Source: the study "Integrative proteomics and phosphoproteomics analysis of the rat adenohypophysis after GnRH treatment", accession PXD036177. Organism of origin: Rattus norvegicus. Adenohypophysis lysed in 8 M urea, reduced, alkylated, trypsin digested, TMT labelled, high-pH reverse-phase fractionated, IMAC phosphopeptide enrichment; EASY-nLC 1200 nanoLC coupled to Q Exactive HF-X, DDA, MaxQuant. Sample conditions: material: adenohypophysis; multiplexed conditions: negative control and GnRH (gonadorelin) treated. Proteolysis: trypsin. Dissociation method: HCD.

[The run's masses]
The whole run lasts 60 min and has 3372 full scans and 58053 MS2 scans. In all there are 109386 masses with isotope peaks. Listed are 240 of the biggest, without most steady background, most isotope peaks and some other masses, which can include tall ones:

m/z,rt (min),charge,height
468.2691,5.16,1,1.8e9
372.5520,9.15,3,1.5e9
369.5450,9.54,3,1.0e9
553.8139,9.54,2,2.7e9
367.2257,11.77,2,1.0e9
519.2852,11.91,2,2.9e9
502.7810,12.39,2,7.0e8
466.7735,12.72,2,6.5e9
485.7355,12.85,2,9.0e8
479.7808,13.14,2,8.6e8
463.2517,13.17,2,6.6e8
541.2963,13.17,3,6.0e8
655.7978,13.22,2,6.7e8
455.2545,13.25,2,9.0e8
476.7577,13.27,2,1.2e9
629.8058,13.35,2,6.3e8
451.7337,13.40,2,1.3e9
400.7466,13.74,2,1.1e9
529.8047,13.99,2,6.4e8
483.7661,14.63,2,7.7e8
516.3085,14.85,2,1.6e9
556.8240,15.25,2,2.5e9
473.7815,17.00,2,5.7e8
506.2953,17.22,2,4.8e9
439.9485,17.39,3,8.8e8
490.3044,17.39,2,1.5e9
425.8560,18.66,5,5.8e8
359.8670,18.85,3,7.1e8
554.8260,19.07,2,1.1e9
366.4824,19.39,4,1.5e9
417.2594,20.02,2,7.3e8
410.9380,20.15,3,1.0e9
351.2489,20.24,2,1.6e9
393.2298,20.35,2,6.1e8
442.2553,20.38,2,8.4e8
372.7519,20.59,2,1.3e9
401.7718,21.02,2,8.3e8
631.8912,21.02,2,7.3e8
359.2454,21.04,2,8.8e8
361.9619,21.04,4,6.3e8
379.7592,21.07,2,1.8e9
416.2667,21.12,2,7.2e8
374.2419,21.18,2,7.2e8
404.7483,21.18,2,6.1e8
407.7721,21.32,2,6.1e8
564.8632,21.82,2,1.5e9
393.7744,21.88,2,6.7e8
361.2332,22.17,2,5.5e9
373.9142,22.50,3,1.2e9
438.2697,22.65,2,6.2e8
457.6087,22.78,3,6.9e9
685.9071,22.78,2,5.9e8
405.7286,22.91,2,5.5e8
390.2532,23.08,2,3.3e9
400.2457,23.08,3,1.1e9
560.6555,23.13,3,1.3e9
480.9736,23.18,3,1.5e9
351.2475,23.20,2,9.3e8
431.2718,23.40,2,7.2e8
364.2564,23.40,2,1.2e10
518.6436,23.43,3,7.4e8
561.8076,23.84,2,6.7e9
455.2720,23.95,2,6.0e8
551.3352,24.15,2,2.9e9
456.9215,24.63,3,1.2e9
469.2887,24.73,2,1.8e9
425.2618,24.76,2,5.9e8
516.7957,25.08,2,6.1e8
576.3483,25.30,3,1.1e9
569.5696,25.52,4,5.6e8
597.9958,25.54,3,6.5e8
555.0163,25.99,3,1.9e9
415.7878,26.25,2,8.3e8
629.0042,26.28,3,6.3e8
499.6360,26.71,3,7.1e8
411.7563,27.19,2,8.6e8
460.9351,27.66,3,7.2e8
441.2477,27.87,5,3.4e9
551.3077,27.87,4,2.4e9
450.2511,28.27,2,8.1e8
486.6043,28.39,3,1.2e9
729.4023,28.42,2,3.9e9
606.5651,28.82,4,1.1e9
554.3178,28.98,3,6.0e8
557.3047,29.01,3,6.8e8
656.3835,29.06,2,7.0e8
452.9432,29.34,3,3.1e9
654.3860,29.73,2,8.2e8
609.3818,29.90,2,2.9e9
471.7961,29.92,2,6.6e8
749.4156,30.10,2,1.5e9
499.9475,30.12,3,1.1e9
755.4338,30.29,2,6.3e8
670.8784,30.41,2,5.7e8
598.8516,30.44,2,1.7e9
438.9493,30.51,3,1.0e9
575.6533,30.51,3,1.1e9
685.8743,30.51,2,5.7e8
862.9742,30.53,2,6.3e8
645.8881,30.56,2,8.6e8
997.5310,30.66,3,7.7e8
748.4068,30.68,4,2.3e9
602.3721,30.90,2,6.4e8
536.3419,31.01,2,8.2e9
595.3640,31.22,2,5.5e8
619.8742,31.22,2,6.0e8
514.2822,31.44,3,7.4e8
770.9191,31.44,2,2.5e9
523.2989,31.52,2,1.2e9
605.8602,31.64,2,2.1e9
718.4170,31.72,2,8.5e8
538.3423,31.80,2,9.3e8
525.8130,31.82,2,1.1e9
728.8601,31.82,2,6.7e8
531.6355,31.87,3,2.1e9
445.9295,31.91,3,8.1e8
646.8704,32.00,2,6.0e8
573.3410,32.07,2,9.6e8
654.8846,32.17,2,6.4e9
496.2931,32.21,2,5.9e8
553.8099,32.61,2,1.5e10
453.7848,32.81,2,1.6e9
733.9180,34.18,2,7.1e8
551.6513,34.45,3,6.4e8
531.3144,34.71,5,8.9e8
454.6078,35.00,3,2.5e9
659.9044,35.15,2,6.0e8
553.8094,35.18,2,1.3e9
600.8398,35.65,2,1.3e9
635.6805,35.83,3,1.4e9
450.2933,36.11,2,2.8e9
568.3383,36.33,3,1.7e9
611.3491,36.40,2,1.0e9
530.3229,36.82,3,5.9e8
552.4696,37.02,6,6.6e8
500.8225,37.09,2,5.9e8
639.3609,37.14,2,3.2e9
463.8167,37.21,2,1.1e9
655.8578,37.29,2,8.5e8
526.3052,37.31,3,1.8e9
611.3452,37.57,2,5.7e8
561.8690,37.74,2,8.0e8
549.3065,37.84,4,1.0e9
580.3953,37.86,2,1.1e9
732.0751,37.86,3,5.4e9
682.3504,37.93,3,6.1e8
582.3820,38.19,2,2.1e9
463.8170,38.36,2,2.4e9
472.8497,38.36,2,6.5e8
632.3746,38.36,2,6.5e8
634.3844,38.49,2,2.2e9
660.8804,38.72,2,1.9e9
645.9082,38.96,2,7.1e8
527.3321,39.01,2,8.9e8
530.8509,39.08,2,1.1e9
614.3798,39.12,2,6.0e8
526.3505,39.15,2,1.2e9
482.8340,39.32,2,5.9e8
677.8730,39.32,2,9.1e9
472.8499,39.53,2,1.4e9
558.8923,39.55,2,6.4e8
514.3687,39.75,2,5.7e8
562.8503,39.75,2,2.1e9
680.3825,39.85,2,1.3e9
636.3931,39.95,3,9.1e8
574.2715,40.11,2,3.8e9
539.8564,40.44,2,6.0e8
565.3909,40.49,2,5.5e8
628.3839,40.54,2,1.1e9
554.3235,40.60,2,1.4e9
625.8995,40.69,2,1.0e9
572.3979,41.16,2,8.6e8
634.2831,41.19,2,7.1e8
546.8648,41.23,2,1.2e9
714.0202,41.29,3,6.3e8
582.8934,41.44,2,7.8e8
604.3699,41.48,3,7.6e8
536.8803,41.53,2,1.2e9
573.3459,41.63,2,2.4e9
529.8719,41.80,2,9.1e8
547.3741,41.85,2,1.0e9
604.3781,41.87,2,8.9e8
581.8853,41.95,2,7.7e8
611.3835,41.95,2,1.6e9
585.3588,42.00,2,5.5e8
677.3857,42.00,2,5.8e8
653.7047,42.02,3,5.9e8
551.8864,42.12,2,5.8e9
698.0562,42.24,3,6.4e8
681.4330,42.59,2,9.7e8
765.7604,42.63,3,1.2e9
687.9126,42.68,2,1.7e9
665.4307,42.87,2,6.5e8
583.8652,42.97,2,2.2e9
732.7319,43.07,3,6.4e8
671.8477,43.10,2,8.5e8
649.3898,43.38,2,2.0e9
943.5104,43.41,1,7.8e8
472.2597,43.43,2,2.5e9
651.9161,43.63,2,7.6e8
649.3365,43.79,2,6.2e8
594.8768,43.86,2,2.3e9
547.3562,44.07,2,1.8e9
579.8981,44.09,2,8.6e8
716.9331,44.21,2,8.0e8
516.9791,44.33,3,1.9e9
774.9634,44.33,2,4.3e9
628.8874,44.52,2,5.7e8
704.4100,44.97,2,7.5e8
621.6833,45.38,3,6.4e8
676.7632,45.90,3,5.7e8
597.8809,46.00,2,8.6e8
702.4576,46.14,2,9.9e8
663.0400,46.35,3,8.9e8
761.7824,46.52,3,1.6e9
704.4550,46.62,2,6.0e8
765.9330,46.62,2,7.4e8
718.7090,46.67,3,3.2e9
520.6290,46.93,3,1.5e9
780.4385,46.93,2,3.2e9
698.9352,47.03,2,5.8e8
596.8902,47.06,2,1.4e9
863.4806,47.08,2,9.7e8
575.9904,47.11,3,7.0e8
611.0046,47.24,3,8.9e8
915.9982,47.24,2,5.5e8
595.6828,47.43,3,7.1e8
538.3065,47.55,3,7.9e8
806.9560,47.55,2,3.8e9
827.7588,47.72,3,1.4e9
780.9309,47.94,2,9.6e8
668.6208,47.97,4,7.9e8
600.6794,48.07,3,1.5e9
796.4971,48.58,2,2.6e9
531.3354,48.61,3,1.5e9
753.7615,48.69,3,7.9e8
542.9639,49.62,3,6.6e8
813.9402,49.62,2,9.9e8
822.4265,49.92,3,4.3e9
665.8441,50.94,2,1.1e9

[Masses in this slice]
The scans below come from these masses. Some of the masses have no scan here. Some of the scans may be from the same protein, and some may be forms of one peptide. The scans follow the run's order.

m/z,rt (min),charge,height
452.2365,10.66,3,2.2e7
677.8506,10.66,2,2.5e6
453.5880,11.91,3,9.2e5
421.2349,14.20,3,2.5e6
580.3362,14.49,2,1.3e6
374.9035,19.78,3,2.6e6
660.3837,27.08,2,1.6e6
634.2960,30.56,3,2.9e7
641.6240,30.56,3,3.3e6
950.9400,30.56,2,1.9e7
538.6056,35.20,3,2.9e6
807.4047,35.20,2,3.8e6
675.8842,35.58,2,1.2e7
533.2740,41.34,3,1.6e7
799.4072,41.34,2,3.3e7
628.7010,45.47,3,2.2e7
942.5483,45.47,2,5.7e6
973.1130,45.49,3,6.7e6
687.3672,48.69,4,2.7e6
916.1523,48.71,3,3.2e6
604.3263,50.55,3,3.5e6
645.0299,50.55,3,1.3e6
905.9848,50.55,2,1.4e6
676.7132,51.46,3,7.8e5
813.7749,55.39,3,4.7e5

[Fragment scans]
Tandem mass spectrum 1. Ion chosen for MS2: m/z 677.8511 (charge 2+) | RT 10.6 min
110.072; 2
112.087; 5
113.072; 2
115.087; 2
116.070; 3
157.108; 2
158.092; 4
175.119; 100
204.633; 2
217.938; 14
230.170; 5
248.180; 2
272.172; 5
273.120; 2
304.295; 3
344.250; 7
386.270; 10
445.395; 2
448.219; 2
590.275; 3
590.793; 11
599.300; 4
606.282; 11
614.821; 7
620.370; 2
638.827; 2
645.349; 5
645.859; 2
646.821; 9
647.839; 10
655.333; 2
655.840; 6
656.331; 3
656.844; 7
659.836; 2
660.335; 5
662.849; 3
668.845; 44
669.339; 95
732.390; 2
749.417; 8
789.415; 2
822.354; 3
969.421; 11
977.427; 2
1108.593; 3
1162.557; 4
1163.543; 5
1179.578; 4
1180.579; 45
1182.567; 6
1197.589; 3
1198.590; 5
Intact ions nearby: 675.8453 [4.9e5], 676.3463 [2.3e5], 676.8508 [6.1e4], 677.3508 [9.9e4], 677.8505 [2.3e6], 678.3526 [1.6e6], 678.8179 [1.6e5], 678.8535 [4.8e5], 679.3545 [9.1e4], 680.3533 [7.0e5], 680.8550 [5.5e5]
Putative peptide: (tmt)-RFSEGTSADR (confident, 98%)
From: 26S proteasome regulatory subunit 10B (Psmc6, A6KDZ6)
Ions assigned:
175.12  y1
669.34  p-NH3++
1180.58  b9
668.85  p-H2O++
590.79  b9++
606.28  y6
969.42  y9
386.27  b1
749.42  b4
230.17  cleaved tag
112.09  immonium R-NH3
1163.54  b9-NH3
158.09  y1-NH3
1162.56  b9-H2O
822.35  y8
273.12  y2-NH3
620.37  b3
448.22  y4
789.42  b5-NH3
732.39  b4-NH3
157.11  y1-H2O

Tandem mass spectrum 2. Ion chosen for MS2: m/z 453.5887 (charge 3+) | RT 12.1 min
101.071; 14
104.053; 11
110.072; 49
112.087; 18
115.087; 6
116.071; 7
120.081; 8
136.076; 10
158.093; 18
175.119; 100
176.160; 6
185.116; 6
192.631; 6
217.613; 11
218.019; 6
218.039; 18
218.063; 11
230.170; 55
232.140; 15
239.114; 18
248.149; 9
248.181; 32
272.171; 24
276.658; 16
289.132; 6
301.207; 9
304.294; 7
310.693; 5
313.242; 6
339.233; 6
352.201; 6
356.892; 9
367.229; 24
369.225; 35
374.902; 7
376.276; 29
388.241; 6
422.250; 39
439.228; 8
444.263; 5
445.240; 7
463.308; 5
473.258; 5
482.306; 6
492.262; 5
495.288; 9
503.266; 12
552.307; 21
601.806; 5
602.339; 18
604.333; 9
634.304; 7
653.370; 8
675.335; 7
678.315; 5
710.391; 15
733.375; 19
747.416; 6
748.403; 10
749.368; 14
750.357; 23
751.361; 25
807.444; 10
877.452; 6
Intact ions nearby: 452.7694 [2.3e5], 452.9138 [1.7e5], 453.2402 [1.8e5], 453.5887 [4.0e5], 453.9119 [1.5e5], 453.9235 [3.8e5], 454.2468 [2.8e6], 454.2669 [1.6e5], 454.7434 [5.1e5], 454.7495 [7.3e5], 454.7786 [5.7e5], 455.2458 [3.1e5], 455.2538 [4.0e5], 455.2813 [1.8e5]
Putative peptide: (tmt)-HQGPGGNLPPR (confident, 99%)
From: Protein CASC3 (Casc3, Q8K3X0)
Ions assigned:
175.12  y1
230.17  cleaved tag
110.07  immonium H
369.23  y3
367.23  b1
272.17  y2
552.31  b3
158.09  y1-NH3
112.09  immonium R-NH3
276.66  b3++
710.39  y7
101.07  immonium Q
807.44  y8
495.29  b2
248.15  b2++
653.37  y6
439.23  b7++
877.45  b7
482.31  y4
352.20  y3-NH3
339.23  a1
185.12  y3++

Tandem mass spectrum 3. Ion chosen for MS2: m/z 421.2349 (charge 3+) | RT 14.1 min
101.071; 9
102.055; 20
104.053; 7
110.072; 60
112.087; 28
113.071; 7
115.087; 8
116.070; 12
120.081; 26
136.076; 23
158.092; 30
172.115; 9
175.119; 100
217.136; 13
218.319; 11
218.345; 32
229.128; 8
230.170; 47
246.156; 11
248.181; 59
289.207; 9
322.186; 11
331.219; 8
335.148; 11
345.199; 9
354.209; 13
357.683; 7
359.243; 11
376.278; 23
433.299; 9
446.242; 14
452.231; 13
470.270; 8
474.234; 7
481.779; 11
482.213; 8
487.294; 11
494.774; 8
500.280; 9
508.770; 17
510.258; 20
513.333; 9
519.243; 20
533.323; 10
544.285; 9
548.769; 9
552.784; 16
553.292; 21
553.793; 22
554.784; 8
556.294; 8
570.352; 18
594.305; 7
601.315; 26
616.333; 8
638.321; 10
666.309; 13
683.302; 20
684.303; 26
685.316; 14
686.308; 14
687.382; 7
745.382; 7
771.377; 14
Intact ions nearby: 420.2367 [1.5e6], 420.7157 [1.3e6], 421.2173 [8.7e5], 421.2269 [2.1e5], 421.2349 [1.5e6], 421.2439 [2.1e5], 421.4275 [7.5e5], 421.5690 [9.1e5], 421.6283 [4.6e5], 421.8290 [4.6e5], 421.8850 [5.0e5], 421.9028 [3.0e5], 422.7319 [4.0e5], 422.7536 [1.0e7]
Putative peptide: (tmt)-MREEQLAR (confident, 99%)
From: MAP7 domain-containing protein 1 (Map7d1, A0A8I5ZM56)
Ions assigned:
175.12  y1
230.17  cleaved tag
158.09  y1-NH3
112.09  immonium R-NH3
102.06  immonium E
508.77  b6++
452.23  b5++
487.29  y4
359.24  y3
246.16  y2
500.28  b2-NH3
544.29  b7++
101.07  immonium Q
616.33  y5
229.13  y2-NH3
470.27  y4-NH3
104.05  immonium M
745.38  y6

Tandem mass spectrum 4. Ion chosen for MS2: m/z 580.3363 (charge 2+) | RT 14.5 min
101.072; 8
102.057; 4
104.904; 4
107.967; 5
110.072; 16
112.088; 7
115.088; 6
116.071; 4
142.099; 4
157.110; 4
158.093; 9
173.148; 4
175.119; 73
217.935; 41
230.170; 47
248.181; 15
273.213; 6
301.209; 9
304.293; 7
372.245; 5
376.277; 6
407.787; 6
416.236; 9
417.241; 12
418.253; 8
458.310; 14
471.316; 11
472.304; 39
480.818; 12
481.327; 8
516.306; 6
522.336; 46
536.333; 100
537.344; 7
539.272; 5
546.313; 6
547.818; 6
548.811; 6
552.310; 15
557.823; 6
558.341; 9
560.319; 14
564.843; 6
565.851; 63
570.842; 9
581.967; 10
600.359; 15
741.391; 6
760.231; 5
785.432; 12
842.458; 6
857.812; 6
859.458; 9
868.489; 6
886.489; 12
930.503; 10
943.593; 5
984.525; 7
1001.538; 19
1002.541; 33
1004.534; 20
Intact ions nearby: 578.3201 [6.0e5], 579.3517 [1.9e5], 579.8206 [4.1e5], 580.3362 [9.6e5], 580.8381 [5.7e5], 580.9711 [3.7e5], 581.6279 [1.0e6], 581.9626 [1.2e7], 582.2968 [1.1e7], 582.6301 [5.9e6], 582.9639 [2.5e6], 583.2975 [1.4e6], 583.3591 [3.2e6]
Putative peptide: (tmt)-AAVEGQTVR (confident, 99%)
From: Vacuolar protein sorting 13 homolog D (Vps13d, A0A8I6GHP9)
Ions assigned:
175.12  y1
230.17  cleaved tag
600.36  b4
560.32  y5
886.49  b7
785.43  b6
471.32  b3
859.46  y8
301.21  b1
158.09  y1-NH3
101.07  immonium Q
112.09  immonium R-NH3
273.21  a1
868.49  b7-H2O
372.25  b2
157.11  y1-H2O
102.06  immonium E

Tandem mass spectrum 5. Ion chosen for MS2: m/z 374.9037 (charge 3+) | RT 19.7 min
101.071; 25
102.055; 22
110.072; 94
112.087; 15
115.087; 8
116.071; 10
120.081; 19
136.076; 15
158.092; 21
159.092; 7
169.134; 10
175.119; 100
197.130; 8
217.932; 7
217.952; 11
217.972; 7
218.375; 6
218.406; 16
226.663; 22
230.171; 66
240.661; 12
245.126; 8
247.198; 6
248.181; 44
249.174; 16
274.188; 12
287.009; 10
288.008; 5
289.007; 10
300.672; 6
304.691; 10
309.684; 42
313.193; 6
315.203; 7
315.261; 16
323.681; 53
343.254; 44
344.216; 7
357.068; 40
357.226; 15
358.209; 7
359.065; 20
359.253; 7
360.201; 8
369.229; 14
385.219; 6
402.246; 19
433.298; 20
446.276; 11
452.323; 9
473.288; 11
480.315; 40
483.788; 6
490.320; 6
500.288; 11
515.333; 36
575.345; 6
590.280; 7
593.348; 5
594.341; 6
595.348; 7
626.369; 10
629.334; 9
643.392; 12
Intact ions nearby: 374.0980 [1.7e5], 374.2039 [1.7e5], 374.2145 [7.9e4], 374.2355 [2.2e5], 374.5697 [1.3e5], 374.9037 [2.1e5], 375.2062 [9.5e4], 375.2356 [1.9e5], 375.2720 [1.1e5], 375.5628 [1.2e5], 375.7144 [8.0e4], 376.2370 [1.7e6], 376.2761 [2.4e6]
Putative peptide: (tmt)-IHQLQVR (confident, 99%)
From: Vacuolar protein sorting 13 homolog D (Vps13d, A0A8I6GHP9)
Ions assigned:
175.12  y1
110.07  immonium H
230.17  cleaved tag
343.25  b1
480.32  b2
515.33  y4
101.07  immonium Q
158.09  y1-NH3
402.25  y3
315.26  a1
112.09  immonium R-NH3
369.23  p-NH3+++
643.39  y5
240.66  b2++
274.19  y2
304.69  b3++
626.37  y5-NH3
452.32  a2
385.22  y3-NH3

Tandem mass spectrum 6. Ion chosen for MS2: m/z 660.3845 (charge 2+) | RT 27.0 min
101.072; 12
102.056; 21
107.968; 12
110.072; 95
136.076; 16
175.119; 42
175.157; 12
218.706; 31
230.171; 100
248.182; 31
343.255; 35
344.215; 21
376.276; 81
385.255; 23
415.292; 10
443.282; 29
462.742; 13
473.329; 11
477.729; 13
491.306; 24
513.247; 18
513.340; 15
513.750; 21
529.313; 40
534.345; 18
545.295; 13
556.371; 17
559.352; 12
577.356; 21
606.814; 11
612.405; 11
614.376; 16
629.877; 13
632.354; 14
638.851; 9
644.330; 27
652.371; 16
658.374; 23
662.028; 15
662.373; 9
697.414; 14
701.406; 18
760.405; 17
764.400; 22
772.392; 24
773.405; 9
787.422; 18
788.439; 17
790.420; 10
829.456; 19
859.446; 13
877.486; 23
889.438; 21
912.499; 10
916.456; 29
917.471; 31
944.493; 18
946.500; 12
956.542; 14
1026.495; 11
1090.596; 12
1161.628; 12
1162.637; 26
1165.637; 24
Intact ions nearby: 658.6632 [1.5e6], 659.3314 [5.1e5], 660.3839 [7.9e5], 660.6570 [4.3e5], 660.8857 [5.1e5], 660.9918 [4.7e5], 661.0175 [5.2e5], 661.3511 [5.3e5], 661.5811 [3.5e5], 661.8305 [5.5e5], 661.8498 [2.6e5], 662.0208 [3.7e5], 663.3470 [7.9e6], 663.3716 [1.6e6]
Putative peptide: (tmt)-GGVLSADDK(tmt) (confident, 99%)
From: Vacuolar protein sorting 13 homolog D (Vps13d, A0A8I6GHP9)
Ions assigned:
230.17  cleaved tag
376.28  y1
443.28  b3
491.31  y2
877.49  y6
764.40  y5
344.22  b2
829.46  b7
944.49  b8
556.37  b4
415.29  a3

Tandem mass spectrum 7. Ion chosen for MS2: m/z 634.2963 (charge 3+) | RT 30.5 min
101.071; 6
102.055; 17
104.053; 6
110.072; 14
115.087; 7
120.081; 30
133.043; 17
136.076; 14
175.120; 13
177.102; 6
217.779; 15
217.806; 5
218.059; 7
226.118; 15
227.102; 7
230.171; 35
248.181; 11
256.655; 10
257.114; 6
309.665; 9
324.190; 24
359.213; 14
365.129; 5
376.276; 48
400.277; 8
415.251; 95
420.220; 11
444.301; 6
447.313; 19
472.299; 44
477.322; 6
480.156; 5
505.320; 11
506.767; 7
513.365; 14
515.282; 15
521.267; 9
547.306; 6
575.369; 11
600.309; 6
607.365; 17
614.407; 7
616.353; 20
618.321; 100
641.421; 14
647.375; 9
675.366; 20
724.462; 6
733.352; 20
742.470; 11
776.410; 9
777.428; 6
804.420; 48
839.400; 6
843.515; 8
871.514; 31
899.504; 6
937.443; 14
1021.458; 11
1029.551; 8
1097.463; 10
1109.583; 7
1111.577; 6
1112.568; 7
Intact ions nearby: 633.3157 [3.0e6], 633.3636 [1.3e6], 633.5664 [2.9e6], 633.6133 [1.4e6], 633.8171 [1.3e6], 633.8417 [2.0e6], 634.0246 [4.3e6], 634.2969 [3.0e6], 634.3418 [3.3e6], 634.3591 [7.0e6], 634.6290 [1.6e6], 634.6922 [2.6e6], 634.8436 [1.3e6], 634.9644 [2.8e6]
Putative peptide: (tmt)-ANPYEC(cam)GFDPTSSAR (confident, 99%)
From: NADH-ubiquinone oxidoreductase chain 3 (Mt-nd3, P05506)
Ions assigned:
618.32  y6
415.25  b2
804.42  b5
230.17  cleaved tag
120.08  immonium F
675.37  b4
733.35  y7
133.04  immonium C(cam)
102.06  immonium E
136.08  immonium Y
937.44  y9
175.12  y1
1021.46  b7
420.22  y4
1097.46  y10
647.38  a4
521.27  y5
309.67  y6++
776.41  a5
218.06  int. C(cam)G
600.31  y6-H2O
365.13  int. C(cam)GF
480.16  int. C(cam)GFD

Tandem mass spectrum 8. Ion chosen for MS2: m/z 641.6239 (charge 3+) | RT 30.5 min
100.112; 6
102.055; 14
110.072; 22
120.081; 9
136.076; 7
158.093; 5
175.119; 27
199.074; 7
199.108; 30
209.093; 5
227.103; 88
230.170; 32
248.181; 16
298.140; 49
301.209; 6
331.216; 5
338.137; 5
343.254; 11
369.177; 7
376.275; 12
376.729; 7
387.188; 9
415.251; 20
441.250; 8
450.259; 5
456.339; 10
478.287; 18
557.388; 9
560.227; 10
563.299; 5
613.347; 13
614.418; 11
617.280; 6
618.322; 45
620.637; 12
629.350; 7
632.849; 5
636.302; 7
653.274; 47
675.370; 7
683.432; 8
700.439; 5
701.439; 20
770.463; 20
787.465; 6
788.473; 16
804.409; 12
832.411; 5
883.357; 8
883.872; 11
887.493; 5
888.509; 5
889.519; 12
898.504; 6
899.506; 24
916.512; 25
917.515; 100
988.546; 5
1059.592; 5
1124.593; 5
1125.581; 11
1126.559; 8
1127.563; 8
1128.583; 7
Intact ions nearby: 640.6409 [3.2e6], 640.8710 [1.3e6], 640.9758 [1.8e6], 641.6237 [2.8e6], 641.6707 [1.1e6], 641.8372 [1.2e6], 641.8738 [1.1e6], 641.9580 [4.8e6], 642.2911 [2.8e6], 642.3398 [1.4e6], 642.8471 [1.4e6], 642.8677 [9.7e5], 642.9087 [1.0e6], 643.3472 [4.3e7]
Putative peptide: (tmt)-ANPYEC(cam)GFDPTSSAR and a sodium ion in place of a proton (+21.982 Da), position not fixed by the fragments (possible, 40%)
From: NADH-ubiquinone oxidoreductase chain 3 (Mt-nd3, P05506), if the peptide is right
Ions assigned:
618.32  y6
230.17  cleaved tag
175.12  y1
415.25  b2
102.06  immonium E
804.41  b5
560.23  y10++
120.08  immonium F
136.08  immonium Y
675.37  b4
301.21  b1
158.09  y1-NH3

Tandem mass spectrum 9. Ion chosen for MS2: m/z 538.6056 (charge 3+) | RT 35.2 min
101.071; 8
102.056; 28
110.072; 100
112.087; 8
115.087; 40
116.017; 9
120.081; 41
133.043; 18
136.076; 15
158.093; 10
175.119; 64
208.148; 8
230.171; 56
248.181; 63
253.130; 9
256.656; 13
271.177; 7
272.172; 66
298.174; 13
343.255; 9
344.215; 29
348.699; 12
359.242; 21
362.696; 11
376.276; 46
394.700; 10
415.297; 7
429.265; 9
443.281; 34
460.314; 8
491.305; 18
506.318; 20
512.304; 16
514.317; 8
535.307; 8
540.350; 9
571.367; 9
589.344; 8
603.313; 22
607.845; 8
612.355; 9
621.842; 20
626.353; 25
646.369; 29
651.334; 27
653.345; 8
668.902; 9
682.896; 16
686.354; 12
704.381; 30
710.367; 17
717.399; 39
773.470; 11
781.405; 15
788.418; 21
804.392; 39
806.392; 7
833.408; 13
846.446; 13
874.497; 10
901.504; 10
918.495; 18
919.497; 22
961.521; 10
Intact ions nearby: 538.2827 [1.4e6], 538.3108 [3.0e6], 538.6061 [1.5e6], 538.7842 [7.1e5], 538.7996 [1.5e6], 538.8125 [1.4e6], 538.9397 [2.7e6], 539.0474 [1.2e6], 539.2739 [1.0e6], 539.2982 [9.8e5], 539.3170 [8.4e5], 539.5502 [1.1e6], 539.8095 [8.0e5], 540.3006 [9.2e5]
Putative peptide: (tmt)-NVC(cam)TEAGM(ox)FAIR (confident, 99%)
From: 26S proteasome regulatory subunit 10B (Psmc6, A6KDZ6)
Ions assigned:
175.12  y1
230.17  cleaved tag
120.08  immonium F
443.28  b2
344.22  b1
646.37  y6-CH4SO
102.06  immonium E
603.31  b3
359.24  y3
133.04  immonium C(cam)
710.37  y6
781.41  y7
833.41  b5
846.45  y8-CH4SO
686.35  b4-H2O
158.09  y1-NH3
589.34  y5-CH4SO
653.35  y5
112.09  immonium R-NH3
271.18  y2-NH3

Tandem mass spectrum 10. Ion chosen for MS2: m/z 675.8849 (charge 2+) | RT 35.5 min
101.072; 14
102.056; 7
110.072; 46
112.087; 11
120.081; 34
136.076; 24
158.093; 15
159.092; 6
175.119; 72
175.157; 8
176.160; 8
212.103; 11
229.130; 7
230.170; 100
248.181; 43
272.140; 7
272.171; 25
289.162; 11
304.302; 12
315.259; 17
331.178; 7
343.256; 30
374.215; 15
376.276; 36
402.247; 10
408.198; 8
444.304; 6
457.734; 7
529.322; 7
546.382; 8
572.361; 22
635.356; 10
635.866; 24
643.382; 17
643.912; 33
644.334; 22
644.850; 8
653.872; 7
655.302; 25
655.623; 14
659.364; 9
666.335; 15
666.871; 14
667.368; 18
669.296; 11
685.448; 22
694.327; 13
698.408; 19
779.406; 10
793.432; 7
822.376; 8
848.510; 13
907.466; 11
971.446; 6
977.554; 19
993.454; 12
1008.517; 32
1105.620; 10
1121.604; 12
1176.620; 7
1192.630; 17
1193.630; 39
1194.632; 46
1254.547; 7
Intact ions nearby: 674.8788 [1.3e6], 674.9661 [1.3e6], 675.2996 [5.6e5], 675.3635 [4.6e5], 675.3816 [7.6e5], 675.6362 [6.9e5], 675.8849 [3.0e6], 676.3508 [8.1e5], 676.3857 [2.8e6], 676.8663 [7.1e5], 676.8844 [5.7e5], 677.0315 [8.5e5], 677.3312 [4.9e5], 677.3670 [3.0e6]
Putative peptide: (tmt)-LTQLYEQAR (confident, 99%)
From: FERM domain containing kindlin 3 (Fermt3, B2GVB9)
Ions assigned:
230.17  cleaved tag
175.12  y1
1008.52  y8
343.26  b1
136.08  immonium Y
572.36  b3
685.45  b4
977.55  b6
667.37  p-NH3++
315.26  a1
158.09  y1-NH3
374.22  y3
101.07  immonium Q
848.51  b5
907.47  y7
112.09  immonium R-NH3
779.41  y6
1105.62  b7
102.06  immonium E
229.13  y2-NH3
444.30  b2

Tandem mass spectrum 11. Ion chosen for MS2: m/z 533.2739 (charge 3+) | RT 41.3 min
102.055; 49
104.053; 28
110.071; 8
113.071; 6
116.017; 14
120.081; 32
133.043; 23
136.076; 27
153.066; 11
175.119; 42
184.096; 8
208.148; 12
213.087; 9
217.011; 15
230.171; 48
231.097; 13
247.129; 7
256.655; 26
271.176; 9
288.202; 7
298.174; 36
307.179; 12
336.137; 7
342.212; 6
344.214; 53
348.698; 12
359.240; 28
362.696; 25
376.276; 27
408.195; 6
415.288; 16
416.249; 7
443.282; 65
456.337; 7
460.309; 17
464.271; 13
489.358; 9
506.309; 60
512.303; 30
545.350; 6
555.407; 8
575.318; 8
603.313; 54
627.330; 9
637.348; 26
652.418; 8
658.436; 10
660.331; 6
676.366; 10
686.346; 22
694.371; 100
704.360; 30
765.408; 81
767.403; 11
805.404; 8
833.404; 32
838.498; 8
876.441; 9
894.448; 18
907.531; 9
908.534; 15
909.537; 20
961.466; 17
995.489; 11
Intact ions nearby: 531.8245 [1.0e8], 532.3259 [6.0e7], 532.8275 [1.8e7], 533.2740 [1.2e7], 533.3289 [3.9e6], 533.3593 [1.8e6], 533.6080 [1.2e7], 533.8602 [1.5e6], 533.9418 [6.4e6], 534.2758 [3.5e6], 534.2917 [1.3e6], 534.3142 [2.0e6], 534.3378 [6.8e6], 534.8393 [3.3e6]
Compared with scan 9, the neutral mass is about 16.00 Da lighter. Recurring here: scan 9's b1, b2, b3, b5, y1 and y3. Shifted by that mass: scan 9's y5 to 637.35, y6 to 694.37, y7 to 765.41.
Putative peptide: (tmt)-NVC(cam)TEAGMFAIR (confident, 99%)
From: 26S proteasome regulatory subunit 10B (Psmc6, A6KDZ6)
Ions assigned:
694.37  y6
765.41  y7
443.28  b2
506.31  y4
603.31  b3
344.21  b1
102.06  immonium E
230.17  cleaved tag
175.12  y1
833.40  b5
120.08  immonium F
704.36  b4
104.05  immonium M
359.24  y3
637.35  y5
133.04  immonium C(cam)
686.35  b4-H2O
894.45  y8
961.47  b7
415.29  a2
231.10  int. TE
995.49  y9
676.37  a4
271.18  y2-NH3
213.09  int. TE-H2O
876.44  y8-H2O
805.40  a5
575.32  a3
288.20  y2
336.14  int. GMF
342.21  y3-NH3

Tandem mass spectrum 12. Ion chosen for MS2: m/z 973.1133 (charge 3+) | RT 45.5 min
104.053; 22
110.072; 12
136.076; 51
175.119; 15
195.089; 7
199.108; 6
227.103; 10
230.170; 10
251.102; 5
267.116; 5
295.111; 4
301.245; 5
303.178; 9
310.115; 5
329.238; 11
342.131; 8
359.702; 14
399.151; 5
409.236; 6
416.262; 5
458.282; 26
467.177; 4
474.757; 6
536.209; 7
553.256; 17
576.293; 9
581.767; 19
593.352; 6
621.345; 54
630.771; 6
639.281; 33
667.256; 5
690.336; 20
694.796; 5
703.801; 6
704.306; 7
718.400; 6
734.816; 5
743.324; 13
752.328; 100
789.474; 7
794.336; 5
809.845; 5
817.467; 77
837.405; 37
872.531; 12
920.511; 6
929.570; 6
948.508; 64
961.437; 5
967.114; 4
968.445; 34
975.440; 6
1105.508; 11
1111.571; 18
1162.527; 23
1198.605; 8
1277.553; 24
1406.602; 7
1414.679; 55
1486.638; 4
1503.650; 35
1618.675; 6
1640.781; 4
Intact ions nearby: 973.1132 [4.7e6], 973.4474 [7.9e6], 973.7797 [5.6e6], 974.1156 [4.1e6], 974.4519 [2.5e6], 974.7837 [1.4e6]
Putative peptide: (tmt)-VEYPVMYSTDPEN(deam)GHMFNC(cam)IQR (confident, 99%)
From: Microsomal glutathione S-transferase 3 (Mgst3, D4ADS4)
Ions assigned:
752.33  y12++
817.47  b5
948.51  b6
1414.68  b10
621.35  b3
136.08  immonium Y
837.41  y6
1503.65  y12
968.45  y7
639.28  y10++
458.28  b2
1277.55  y10
1162.53  y9
104.05  immonium M
690.34  y5
581.77  y9++
1111.57  b7
553.26  y8++
175.12  y1
743.32  y12-H2O++
110.07  immonium H
329.24  b1
1105.51  y8
230.17  cleaved tag
227.10  int. PE
576.29  y4
303.18  y2
1198.61  b8
342.13  int. DPE
536.21  int. PEN(deam)GH
195.09  int. GH
1406.60  y11
789.47  a5
704.31  y11++ isotope
718.40  b4
975.44  b15++
920.51  a6
703.80  y11++
593.35  a3
630.77  y10-NH3++
199.11  int. PE-CO
1618.68  y13
809.85  y13++
694.80  y11-H2O++
667.26  int. PEN(deam)GHM
310.12  int. N(deam)GH
267.12  int. MY-CO
416.26  y3
251.10  int. YS
301.25  a1
399.15  int. PEN(deam)G
967.11  p-H2O+++
467.18  int. YSTD
295.11  int. MY
1640.78  b12

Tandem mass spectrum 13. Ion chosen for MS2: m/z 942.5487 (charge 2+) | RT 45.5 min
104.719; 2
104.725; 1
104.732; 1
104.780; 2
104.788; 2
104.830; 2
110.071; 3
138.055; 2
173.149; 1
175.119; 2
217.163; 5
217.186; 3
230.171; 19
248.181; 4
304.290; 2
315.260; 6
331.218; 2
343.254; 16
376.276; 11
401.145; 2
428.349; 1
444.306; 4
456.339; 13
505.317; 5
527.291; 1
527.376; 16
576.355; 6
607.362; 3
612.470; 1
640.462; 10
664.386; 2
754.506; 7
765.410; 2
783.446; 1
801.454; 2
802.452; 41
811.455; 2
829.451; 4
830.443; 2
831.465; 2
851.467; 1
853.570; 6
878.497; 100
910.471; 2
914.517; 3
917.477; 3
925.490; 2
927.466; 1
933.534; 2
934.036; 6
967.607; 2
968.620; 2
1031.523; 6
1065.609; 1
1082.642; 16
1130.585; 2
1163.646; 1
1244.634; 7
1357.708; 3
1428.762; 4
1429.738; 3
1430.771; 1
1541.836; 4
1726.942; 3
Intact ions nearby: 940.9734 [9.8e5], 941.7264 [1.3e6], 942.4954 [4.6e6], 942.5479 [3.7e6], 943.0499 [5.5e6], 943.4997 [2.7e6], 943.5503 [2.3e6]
Putative peptide: (tmt)-IIAINVNDPEAEK(tmt) (confident, 99%)
From: inorganic diphosphatase (Ppa2, D4A830)
Ions assigned:
802.45  y5
230.17  cleaved tag
527.38  b3
1082.64  b8
343.25  b1
456.34  b2
376.28  y1
640.46  b4
754.51  b5
1244.63  y9
934.04  p-NH3++
315.26  a1
576.36  y3
853.57  b6
1031.52  y7
505.32  y2
1428.76  y11
1541.84  y12
917.48  y6
1357.71  y10
1130.59  y8
933.53  p-H2O++
967.61  b7
1065.61  b8-NH3
428.35  a2

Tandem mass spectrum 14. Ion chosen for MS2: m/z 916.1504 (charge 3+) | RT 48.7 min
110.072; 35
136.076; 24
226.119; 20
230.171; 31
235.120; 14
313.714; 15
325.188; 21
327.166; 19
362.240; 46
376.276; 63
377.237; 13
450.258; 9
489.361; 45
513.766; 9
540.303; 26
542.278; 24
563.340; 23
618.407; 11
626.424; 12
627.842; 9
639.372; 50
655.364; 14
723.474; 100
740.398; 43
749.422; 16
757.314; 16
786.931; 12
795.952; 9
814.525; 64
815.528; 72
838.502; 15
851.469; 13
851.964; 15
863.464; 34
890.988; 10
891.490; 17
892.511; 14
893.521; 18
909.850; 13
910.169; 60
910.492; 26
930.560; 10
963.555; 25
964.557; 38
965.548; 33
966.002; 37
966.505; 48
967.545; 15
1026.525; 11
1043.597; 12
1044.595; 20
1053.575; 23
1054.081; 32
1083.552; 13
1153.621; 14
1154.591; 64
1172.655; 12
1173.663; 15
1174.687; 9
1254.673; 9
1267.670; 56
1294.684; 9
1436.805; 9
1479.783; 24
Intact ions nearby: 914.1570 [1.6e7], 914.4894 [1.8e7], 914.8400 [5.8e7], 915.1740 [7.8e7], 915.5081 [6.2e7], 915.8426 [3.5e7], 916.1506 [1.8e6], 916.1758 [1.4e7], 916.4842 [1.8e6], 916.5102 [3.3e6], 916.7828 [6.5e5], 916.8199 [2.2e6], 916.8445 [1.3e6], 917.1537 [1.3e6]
Putative peptide: (tmt)-GYIWNYGALPQTWEDPHLK(tmt) (confident, 99%)
From: inorganic diphosphatase (Ppa2, D4A830)
Ions assigned:
723.47  y4
1154.59  b8
376.28  y1
1267.67  b9
362.24  y4++
489.36  y2
740.40  y10++
110.07  immonium H
863.46  b5
230.17  cleaved tag
1479.78  y10
136.08  immonium Y
563.34  b3
226.12  int. PQ
327.17  int. PQT
757.31  int. PQTWED
749.42  b4
851.96  y13-H2O++
838.50  y5
967.55  y6
313.71  y3++
1153.62  y7
235.12  int. PH
1083.55  b7
626.42  y3
1026.53  b6
1254.67  y8
450.26  b2
627.84  y8++

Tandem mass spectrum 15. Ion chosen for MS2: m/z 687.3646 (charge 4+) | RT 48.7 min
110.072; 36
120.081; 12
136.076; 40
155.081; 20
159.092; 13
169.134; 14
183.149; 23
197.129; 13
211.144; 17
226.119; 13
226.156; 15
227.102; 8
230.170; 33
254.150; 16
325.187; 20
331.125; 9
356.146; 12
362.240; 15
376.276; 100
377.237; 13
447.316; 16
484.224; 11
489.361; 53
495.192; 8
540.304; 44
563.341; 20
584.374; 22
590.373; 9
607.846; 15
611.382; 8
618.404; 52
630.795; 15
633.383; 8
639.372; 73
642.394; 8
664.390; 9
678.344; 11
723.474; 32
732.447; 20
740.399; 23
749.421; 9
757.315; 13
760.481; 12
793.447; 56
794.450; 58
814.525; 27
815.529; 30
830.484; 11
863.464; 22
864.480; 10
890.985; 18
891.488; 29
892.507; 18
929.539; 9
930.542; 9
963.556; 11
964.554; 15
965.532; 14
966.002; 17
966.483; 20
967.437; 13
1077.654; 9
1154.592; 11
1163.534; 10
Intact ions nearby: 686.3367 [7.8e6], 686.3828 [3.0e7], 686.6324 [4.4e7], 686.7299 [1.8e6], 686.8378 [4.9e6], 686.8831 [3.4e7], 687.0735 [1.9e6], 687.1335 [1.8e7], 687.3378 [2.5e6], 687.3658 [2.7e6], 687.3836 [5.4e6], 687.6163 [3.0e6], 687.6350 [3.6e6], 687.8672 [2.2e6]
Same neutral mass as scan 14, at another charge and at about the same time. Recurring here: scan 14's b4, b5, b8, y1, y2, y4, y4++ and y10++.
Putative peptide: (tmt)-GYIWNYGALPQTWEDPHLK(tmt) (probable, 90%)
From: inorganic diphosphatase (Ppa2, D4A830)
Ions assigned:
376.28  y1
489.36  y2
136.08  immonium Y
110.07  immonium H
230.17  cleaved tag
723.47  y4
740.40  y10++
863.46  b5
563.34  b3
362.24  y4++
757.32  int. PQTWED
159.09  immonium W
1154.59  b8
749.42  b4

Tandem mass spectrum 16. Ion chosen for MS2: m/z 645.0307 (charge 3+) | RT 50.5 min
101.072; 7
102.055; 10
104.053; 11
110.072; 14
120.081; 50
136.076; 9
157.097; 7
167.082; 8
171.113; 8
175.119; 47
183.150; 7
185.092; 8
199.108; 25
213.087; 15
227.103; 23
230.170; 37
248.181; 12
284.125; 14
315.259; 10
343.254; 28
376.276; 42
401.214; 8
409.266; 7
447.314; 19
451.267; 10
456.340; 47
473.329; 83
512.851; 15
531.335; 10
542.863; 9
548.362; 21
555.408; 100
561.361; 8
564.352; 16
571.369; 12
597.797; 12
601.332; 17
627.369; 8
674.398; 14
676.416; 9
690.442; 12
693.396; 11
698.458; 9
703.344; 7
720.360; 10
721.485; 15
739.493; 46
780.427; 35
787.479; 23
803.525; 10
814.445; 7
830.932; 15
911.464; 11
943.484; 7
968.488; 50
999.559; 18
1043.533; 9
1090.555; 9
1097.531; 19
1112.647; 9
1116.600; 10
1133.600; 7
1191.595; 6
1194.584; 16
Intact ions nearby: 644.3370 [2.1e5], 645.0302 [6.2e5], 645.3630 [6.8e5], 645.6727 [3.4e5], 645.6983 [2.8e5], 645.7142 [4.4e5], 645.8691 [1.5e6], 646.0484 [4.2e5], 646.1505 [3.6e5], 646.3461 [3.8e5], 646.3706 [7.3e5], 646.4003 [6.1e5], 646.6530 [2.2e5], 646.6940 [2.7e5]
Putative peptide: (tmt)-LLVPSPEGMSEIYLR (confident, 99%)
From: FERM domain containing kindlin 3 (Fermt3, B2GVB9)
Ions assigned:
555.41  b3
968.49  y8
456.34  b2
175.12  y1
739.49  b5
230.17  cleaved tag
780.43  y6
343.25  b1
199.11  int. PE-CO
227.10  int. PE
1097.53  y9
1194.58  y10
564.35  y4
721.49  b5-H2O
284.13  int. PEG
597.80  y10++
104.05  immonium M
911.46  y7
693.40  y5
102.06  immonium E
315.26  a1
451.27  y3
136.08  immonium Y
185.09  int. PS
167.08  int. PS-H2O
157.10  int. PS-CO

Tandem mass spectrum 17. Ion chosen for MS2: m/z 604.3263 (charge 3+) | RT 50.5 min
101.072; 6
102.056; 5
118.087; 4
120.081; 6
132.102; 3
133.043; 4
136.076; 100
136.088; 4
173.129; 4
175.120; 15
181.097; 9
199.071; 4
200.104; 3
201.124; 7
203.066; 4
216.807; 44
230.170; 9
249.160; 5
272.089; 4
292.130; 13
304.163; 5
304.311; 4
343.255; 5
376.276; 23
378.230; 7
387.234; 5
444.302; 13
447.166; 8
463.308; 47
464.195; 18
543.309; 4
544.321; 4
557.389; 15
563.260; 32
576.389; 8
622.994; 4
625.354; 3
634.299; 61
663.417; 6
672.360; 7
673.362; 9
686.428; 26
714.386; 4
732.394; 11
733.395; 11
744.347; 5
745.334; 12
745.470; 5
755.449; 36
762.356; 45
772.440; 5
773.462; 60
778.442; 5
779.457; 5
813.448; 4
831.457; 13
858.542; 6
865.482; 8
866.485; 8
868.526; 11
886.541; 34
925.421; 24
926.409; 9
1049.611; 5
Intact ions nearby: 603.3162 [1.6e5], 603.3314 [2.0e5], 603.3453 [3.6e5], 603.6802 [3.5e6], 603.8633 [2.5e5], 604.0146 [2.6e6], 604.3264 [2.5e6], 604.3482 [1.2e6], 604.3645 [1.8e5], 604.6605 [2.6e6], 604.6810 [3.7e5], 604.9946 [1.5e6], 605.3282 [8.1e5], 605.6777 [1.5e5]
Putative peptide: (tmt)-LTLESLYQAVC(cam)ER (confident, 99%)
From: Ubiquitin carboxyl-terminal hydrolase 4 (Usp4, B2GUZ1)
Ions assigned:
136.08  immonium Y
634.30  y5
773.46  b5
762.36  y6
755.45  b5-H2O
886.54  b6
563.26  y4
686.43  b4
925.42  y7
464.20  y3
557.39  b3
175.12  y1
444.30  b2
292.13  int. YQ
745.33  y6-NH3
868.53  b6-H2O
230.17  cleaved tag
447.17  y3-NH3
201.12  int. SL
101.07  immonium Q
343.26  b1
1049.61  b7
745.47  a5
744.35  y6-H2O
304.16  y2
102.06  immonium E
133.04  immonium C(cam)
173.13  int. SL-CO
200.10  int. QA

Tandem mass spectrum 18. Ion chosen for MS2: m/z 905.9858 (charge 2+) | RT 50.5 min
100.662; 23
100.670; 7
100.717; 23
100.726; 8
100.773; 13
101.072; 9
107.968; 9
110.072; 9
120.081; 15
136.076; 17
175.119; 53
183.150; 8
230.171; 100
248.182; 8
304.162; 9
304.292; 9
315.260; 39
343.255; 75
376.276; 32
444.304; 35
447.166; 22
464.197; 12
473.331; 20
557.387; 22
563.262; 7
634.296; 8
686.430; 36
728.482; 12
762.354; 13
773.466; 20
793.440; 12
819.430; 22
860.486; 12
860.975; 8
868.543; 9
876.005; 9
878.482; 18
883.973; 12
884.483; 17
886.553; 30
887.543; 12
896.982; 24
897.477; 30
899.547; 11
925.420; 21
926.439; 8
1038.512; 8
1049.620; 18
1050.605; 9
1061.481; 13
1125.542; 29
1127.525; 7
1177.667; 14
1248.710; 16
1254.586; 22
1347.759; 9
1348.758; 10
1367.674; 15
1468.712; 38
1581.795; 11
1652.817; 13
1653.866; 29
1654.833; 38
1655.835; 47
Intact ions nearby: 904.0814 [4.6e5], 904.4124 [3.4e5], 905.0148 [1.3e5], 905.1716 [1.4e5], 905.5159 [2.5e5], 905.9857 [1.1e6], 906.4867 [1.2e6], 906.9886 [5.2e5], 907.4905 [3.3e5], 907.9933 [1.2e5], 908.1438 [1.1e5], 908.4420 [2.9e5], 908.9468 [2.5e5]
Same neutral mass as scan 17, in a different charge state and at about the same time. Shared peaks include scan 17's b7, y1, y2, y3, y4, y5, y6 and y7.
Putative peptide: (tmt)-LTLESLYQAVC(cam)ER (confident, 99%)
From: Ubiquitin carboxyl-terminal hydrolase 4 (Usp4, B2GUZ1)
Ions assigned:
230.17  cleaved tag
343.26  b1
175.12  y1
315.26  a1
1468.71  y12
686.43  b4
444.30  b2
897.48  p-NH3++
886.55  b6
1125.54  y9
896.98  p-H2O++
557.39  b3
1254.59  y10
447.17  y3-NH3
925.42  y7
773.47  b5
1049.62  b7
136.08  immonium Y
1248.71  b9
1367.67  y11
1177.67  b8
762.35  y6
464.20  y3
1348.76  b10 isotope
304.16  y2
1347.76  b10
101.07  immonium Q
868.54  b6-H2O
1038.51  y8
634.30  y5
563.26  y4

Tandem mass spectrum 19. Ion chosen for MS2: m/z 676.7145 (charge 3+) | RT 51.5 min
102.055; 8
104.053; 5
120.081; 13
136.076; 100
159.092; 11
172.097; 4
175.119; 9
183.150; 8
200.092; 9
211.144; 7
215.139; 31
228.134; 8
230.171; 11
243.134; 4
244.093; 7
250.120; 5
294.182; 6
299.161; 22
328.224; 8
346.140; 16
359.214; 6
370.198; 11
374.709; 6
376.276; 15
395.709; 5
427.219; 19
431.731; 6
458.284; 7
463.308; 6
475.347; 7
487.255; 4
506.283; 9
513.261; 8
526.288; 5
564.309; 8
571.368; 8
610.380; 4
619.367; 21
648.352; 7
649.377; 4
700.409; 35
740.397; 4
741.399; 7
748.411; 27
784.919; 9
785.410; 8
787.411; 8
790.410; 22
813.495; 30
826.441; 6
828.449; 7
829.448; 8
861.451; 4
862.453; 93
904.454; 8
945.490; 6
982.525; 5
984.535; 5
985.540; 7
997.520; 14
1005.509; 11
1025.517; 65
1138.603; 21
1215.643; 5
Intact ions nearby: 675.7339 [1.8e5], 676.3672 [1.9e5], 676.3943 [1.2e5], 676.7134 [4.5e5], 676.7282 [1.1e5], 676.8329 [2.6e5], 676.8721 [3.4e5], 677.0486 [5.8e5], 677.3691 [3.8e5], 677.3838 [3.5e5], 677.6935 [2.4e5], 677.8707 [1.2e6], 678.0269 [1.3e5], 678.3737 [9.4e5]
Putative peptide: (tmt)-EVIELPLTNPELFQ(deam)R (probable, 95%)
From: 26S proteasome regulatory subunit 10B (Psmc6, A6KDZ6)
Ions assigned:
700.41  b4
813.50  b5
790.41  y6
120.08  immonium F
1005.51  y8
230.17  cleaved tag
175.12  y1
904.45  y7
564.31  y4
102.06  immonium E
571.37  b3
458.28  b2
359.21  b1
395.71  y6++
1215.64  y10

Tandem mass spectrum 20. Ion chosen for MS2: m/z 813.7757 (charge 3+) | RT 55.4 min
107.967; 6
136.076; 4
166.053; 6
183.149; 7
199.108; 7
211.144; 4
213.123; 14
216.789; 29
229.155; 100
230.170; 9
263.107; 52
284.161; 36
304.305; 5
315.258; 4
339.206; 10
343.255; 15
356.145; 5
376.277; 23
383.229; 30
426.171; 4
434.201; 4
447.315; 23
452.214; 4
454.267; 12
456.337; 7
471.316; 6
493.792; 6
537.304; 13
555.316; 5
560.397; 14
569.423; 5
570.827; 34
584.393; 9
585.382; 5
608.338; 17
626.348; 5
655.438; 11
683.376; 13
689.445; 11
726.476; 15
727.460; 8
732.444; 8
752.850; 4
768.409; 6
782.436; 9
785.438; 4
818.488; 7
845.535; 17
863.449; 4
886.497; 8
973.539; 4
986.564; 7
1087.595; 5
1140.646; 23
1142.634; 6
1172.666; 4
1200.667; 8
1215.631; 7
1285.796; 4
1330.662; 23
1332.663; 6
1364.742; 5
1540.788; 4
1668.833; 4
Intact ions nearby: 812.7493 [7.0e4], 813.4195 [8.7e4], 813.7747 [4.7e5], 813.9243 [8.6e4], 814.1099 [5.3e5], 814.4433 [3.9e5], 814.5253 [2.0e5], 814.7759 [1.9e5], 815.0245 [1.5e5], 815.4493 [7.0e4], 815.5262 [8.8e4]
Putative peptide: (ac)-AVAVATAGVLMGSEPGPAEELAK(tmt) (confident, 99%)
From: ATP-dependent RNA helicase DHX8 (Dhx8, A0A0G2K283)
Ions assigned:
284.16  b3
570.83  y9++
383.23  b4
1140.65  y9
447.32  y2
376.28  y1
608.34  b7-H2O
560.40  y3
213.12  b2
683.38  b8
537.30  b6-H2O
454.27  b5
689.45  y4
230.17  cleaved tag
782.44  b9
986.56  y7
818.49  y5
493.79  y7++
555.32  b6
626.35  b7
452.21  int. PGPAE

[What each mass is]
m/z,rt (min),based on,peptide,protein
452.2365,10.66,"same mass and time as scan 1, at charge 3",(tmt)-RFSEGTSADR,Psmc6
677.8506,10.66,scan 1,(tmt)-RFSEGTSADR,Psmc6
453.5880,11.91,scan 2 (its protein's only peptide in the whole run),(tmt)-HQGPGGNLPPR,Casc3 (rests on one peptide)
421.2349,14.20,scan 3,(tmt)-MREEQLAR,Map7d1
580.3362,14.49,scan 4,(tmt)-AAVEGQTVR,Vps13d
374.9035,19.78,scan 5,(tmt)-IHQLQVR,Vps13d
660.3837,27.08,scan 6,(tmt)-GGVLSADDK(tmt),Vps13d
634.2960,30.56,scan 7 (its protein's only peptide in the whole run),(tmt)-ANPYEC(cam)GFDPTSSAR,Mt-nd3 (rests on one peptide)
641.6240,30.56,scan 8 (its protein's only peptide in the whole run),(tmt)-ANPYEC(cam)GFDPTSSAR + a sodium ion in place of a proton (+21.982 Da) (site open) (only a guess),"Mt-nd3, if the peptide is right (rests on one peptide)"
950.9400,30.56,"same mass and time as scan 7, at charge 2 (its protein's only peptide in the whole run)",(tmt)-ANPYEC(cam)GFDPTSSAR,Mt-nd3 (rests on one peptide)
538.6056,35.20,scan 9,(tmt)-NVC(cam)TEAGM(ox)FAIR,Psmc6
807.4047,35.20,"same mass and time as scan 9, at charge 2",(tmt)-NVC(cam)TEAGM(ox)FAIR,Psmc6
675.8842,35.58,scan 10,(tmt)-LTQLYEQAR,Fermt3
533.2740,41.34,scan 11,(tmt)-NVC(cam)TEAGMFAIR,Psmc6
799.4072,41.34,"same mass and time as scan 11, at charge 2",(tmt)-NVC(cam)TEAGMFAIR,Psmc6
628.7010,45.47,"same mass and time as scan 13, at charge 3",(tmt)-IIAINVNDPEAEK(tmt),Ppa2
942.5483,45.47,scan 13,(tmt)-IIAINVNDPEAEK(tmt),Ppa2
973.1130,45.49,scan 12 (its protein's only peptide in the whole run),(tmt)-VEYPVMYSTDPEN(deam)GHMFNC(cam)IQR,Mgst3 (rests on one peptide)
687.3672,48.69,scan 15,(tmt)-GYIWNYGALPQTWEDPHLK(tmt),Ppa2
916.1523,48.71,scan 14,(tmt)-GYIWNYGALPQTWEDPHLK(tmt),Ppa2
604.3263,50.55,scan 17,(tmt)-LTLESLYQAVC(cam)ER,Usp4
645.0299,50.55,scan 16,(tmt)-LLVPSPEGMSEIYLR,Fermt3
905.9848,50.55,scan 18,(tmt)-LTLESLYQAVC(cam)ER,Usp4
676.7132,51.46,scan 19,(tmt)-EVIELPLTNPELFQ(deam)R,Psmc6
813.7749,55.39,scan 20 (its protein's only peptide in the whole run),(ac)-AVAVATAGVLMGSEPGPAEELAK(tmt),Dhx8 (rests on one peptide)

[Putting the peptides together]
- Scans 1, 9, 11 and 19: 3 peptides of 26S proteasome regulatory subunit 10B (Psmc6, A6KDZ6). These scans cover residues 161-175, 256-265 and 359-370 of its 403 residues.
- Scans 4, 5 and 6: 3 peptides of Vacuolar protein sorting 13 homolog D (Vps13d, A0A8I6GHP9). These scans cover residues 363-371, 2007-2015 and 2970-2976 of its 4390 residues.
- Scans 10 and 16: 2 peptides of FERM domain containing kindlin 3 (Fermt3, B2GVB9). These scans cover residues 268-276 and 420-434 of its 665 residues.
- Scans 13, 14 and 15: 2 peptides of inorganic diphosphatase (Ppa2, D4A830). These scans cover residues 132-150 and 199-211 of its 329 residues.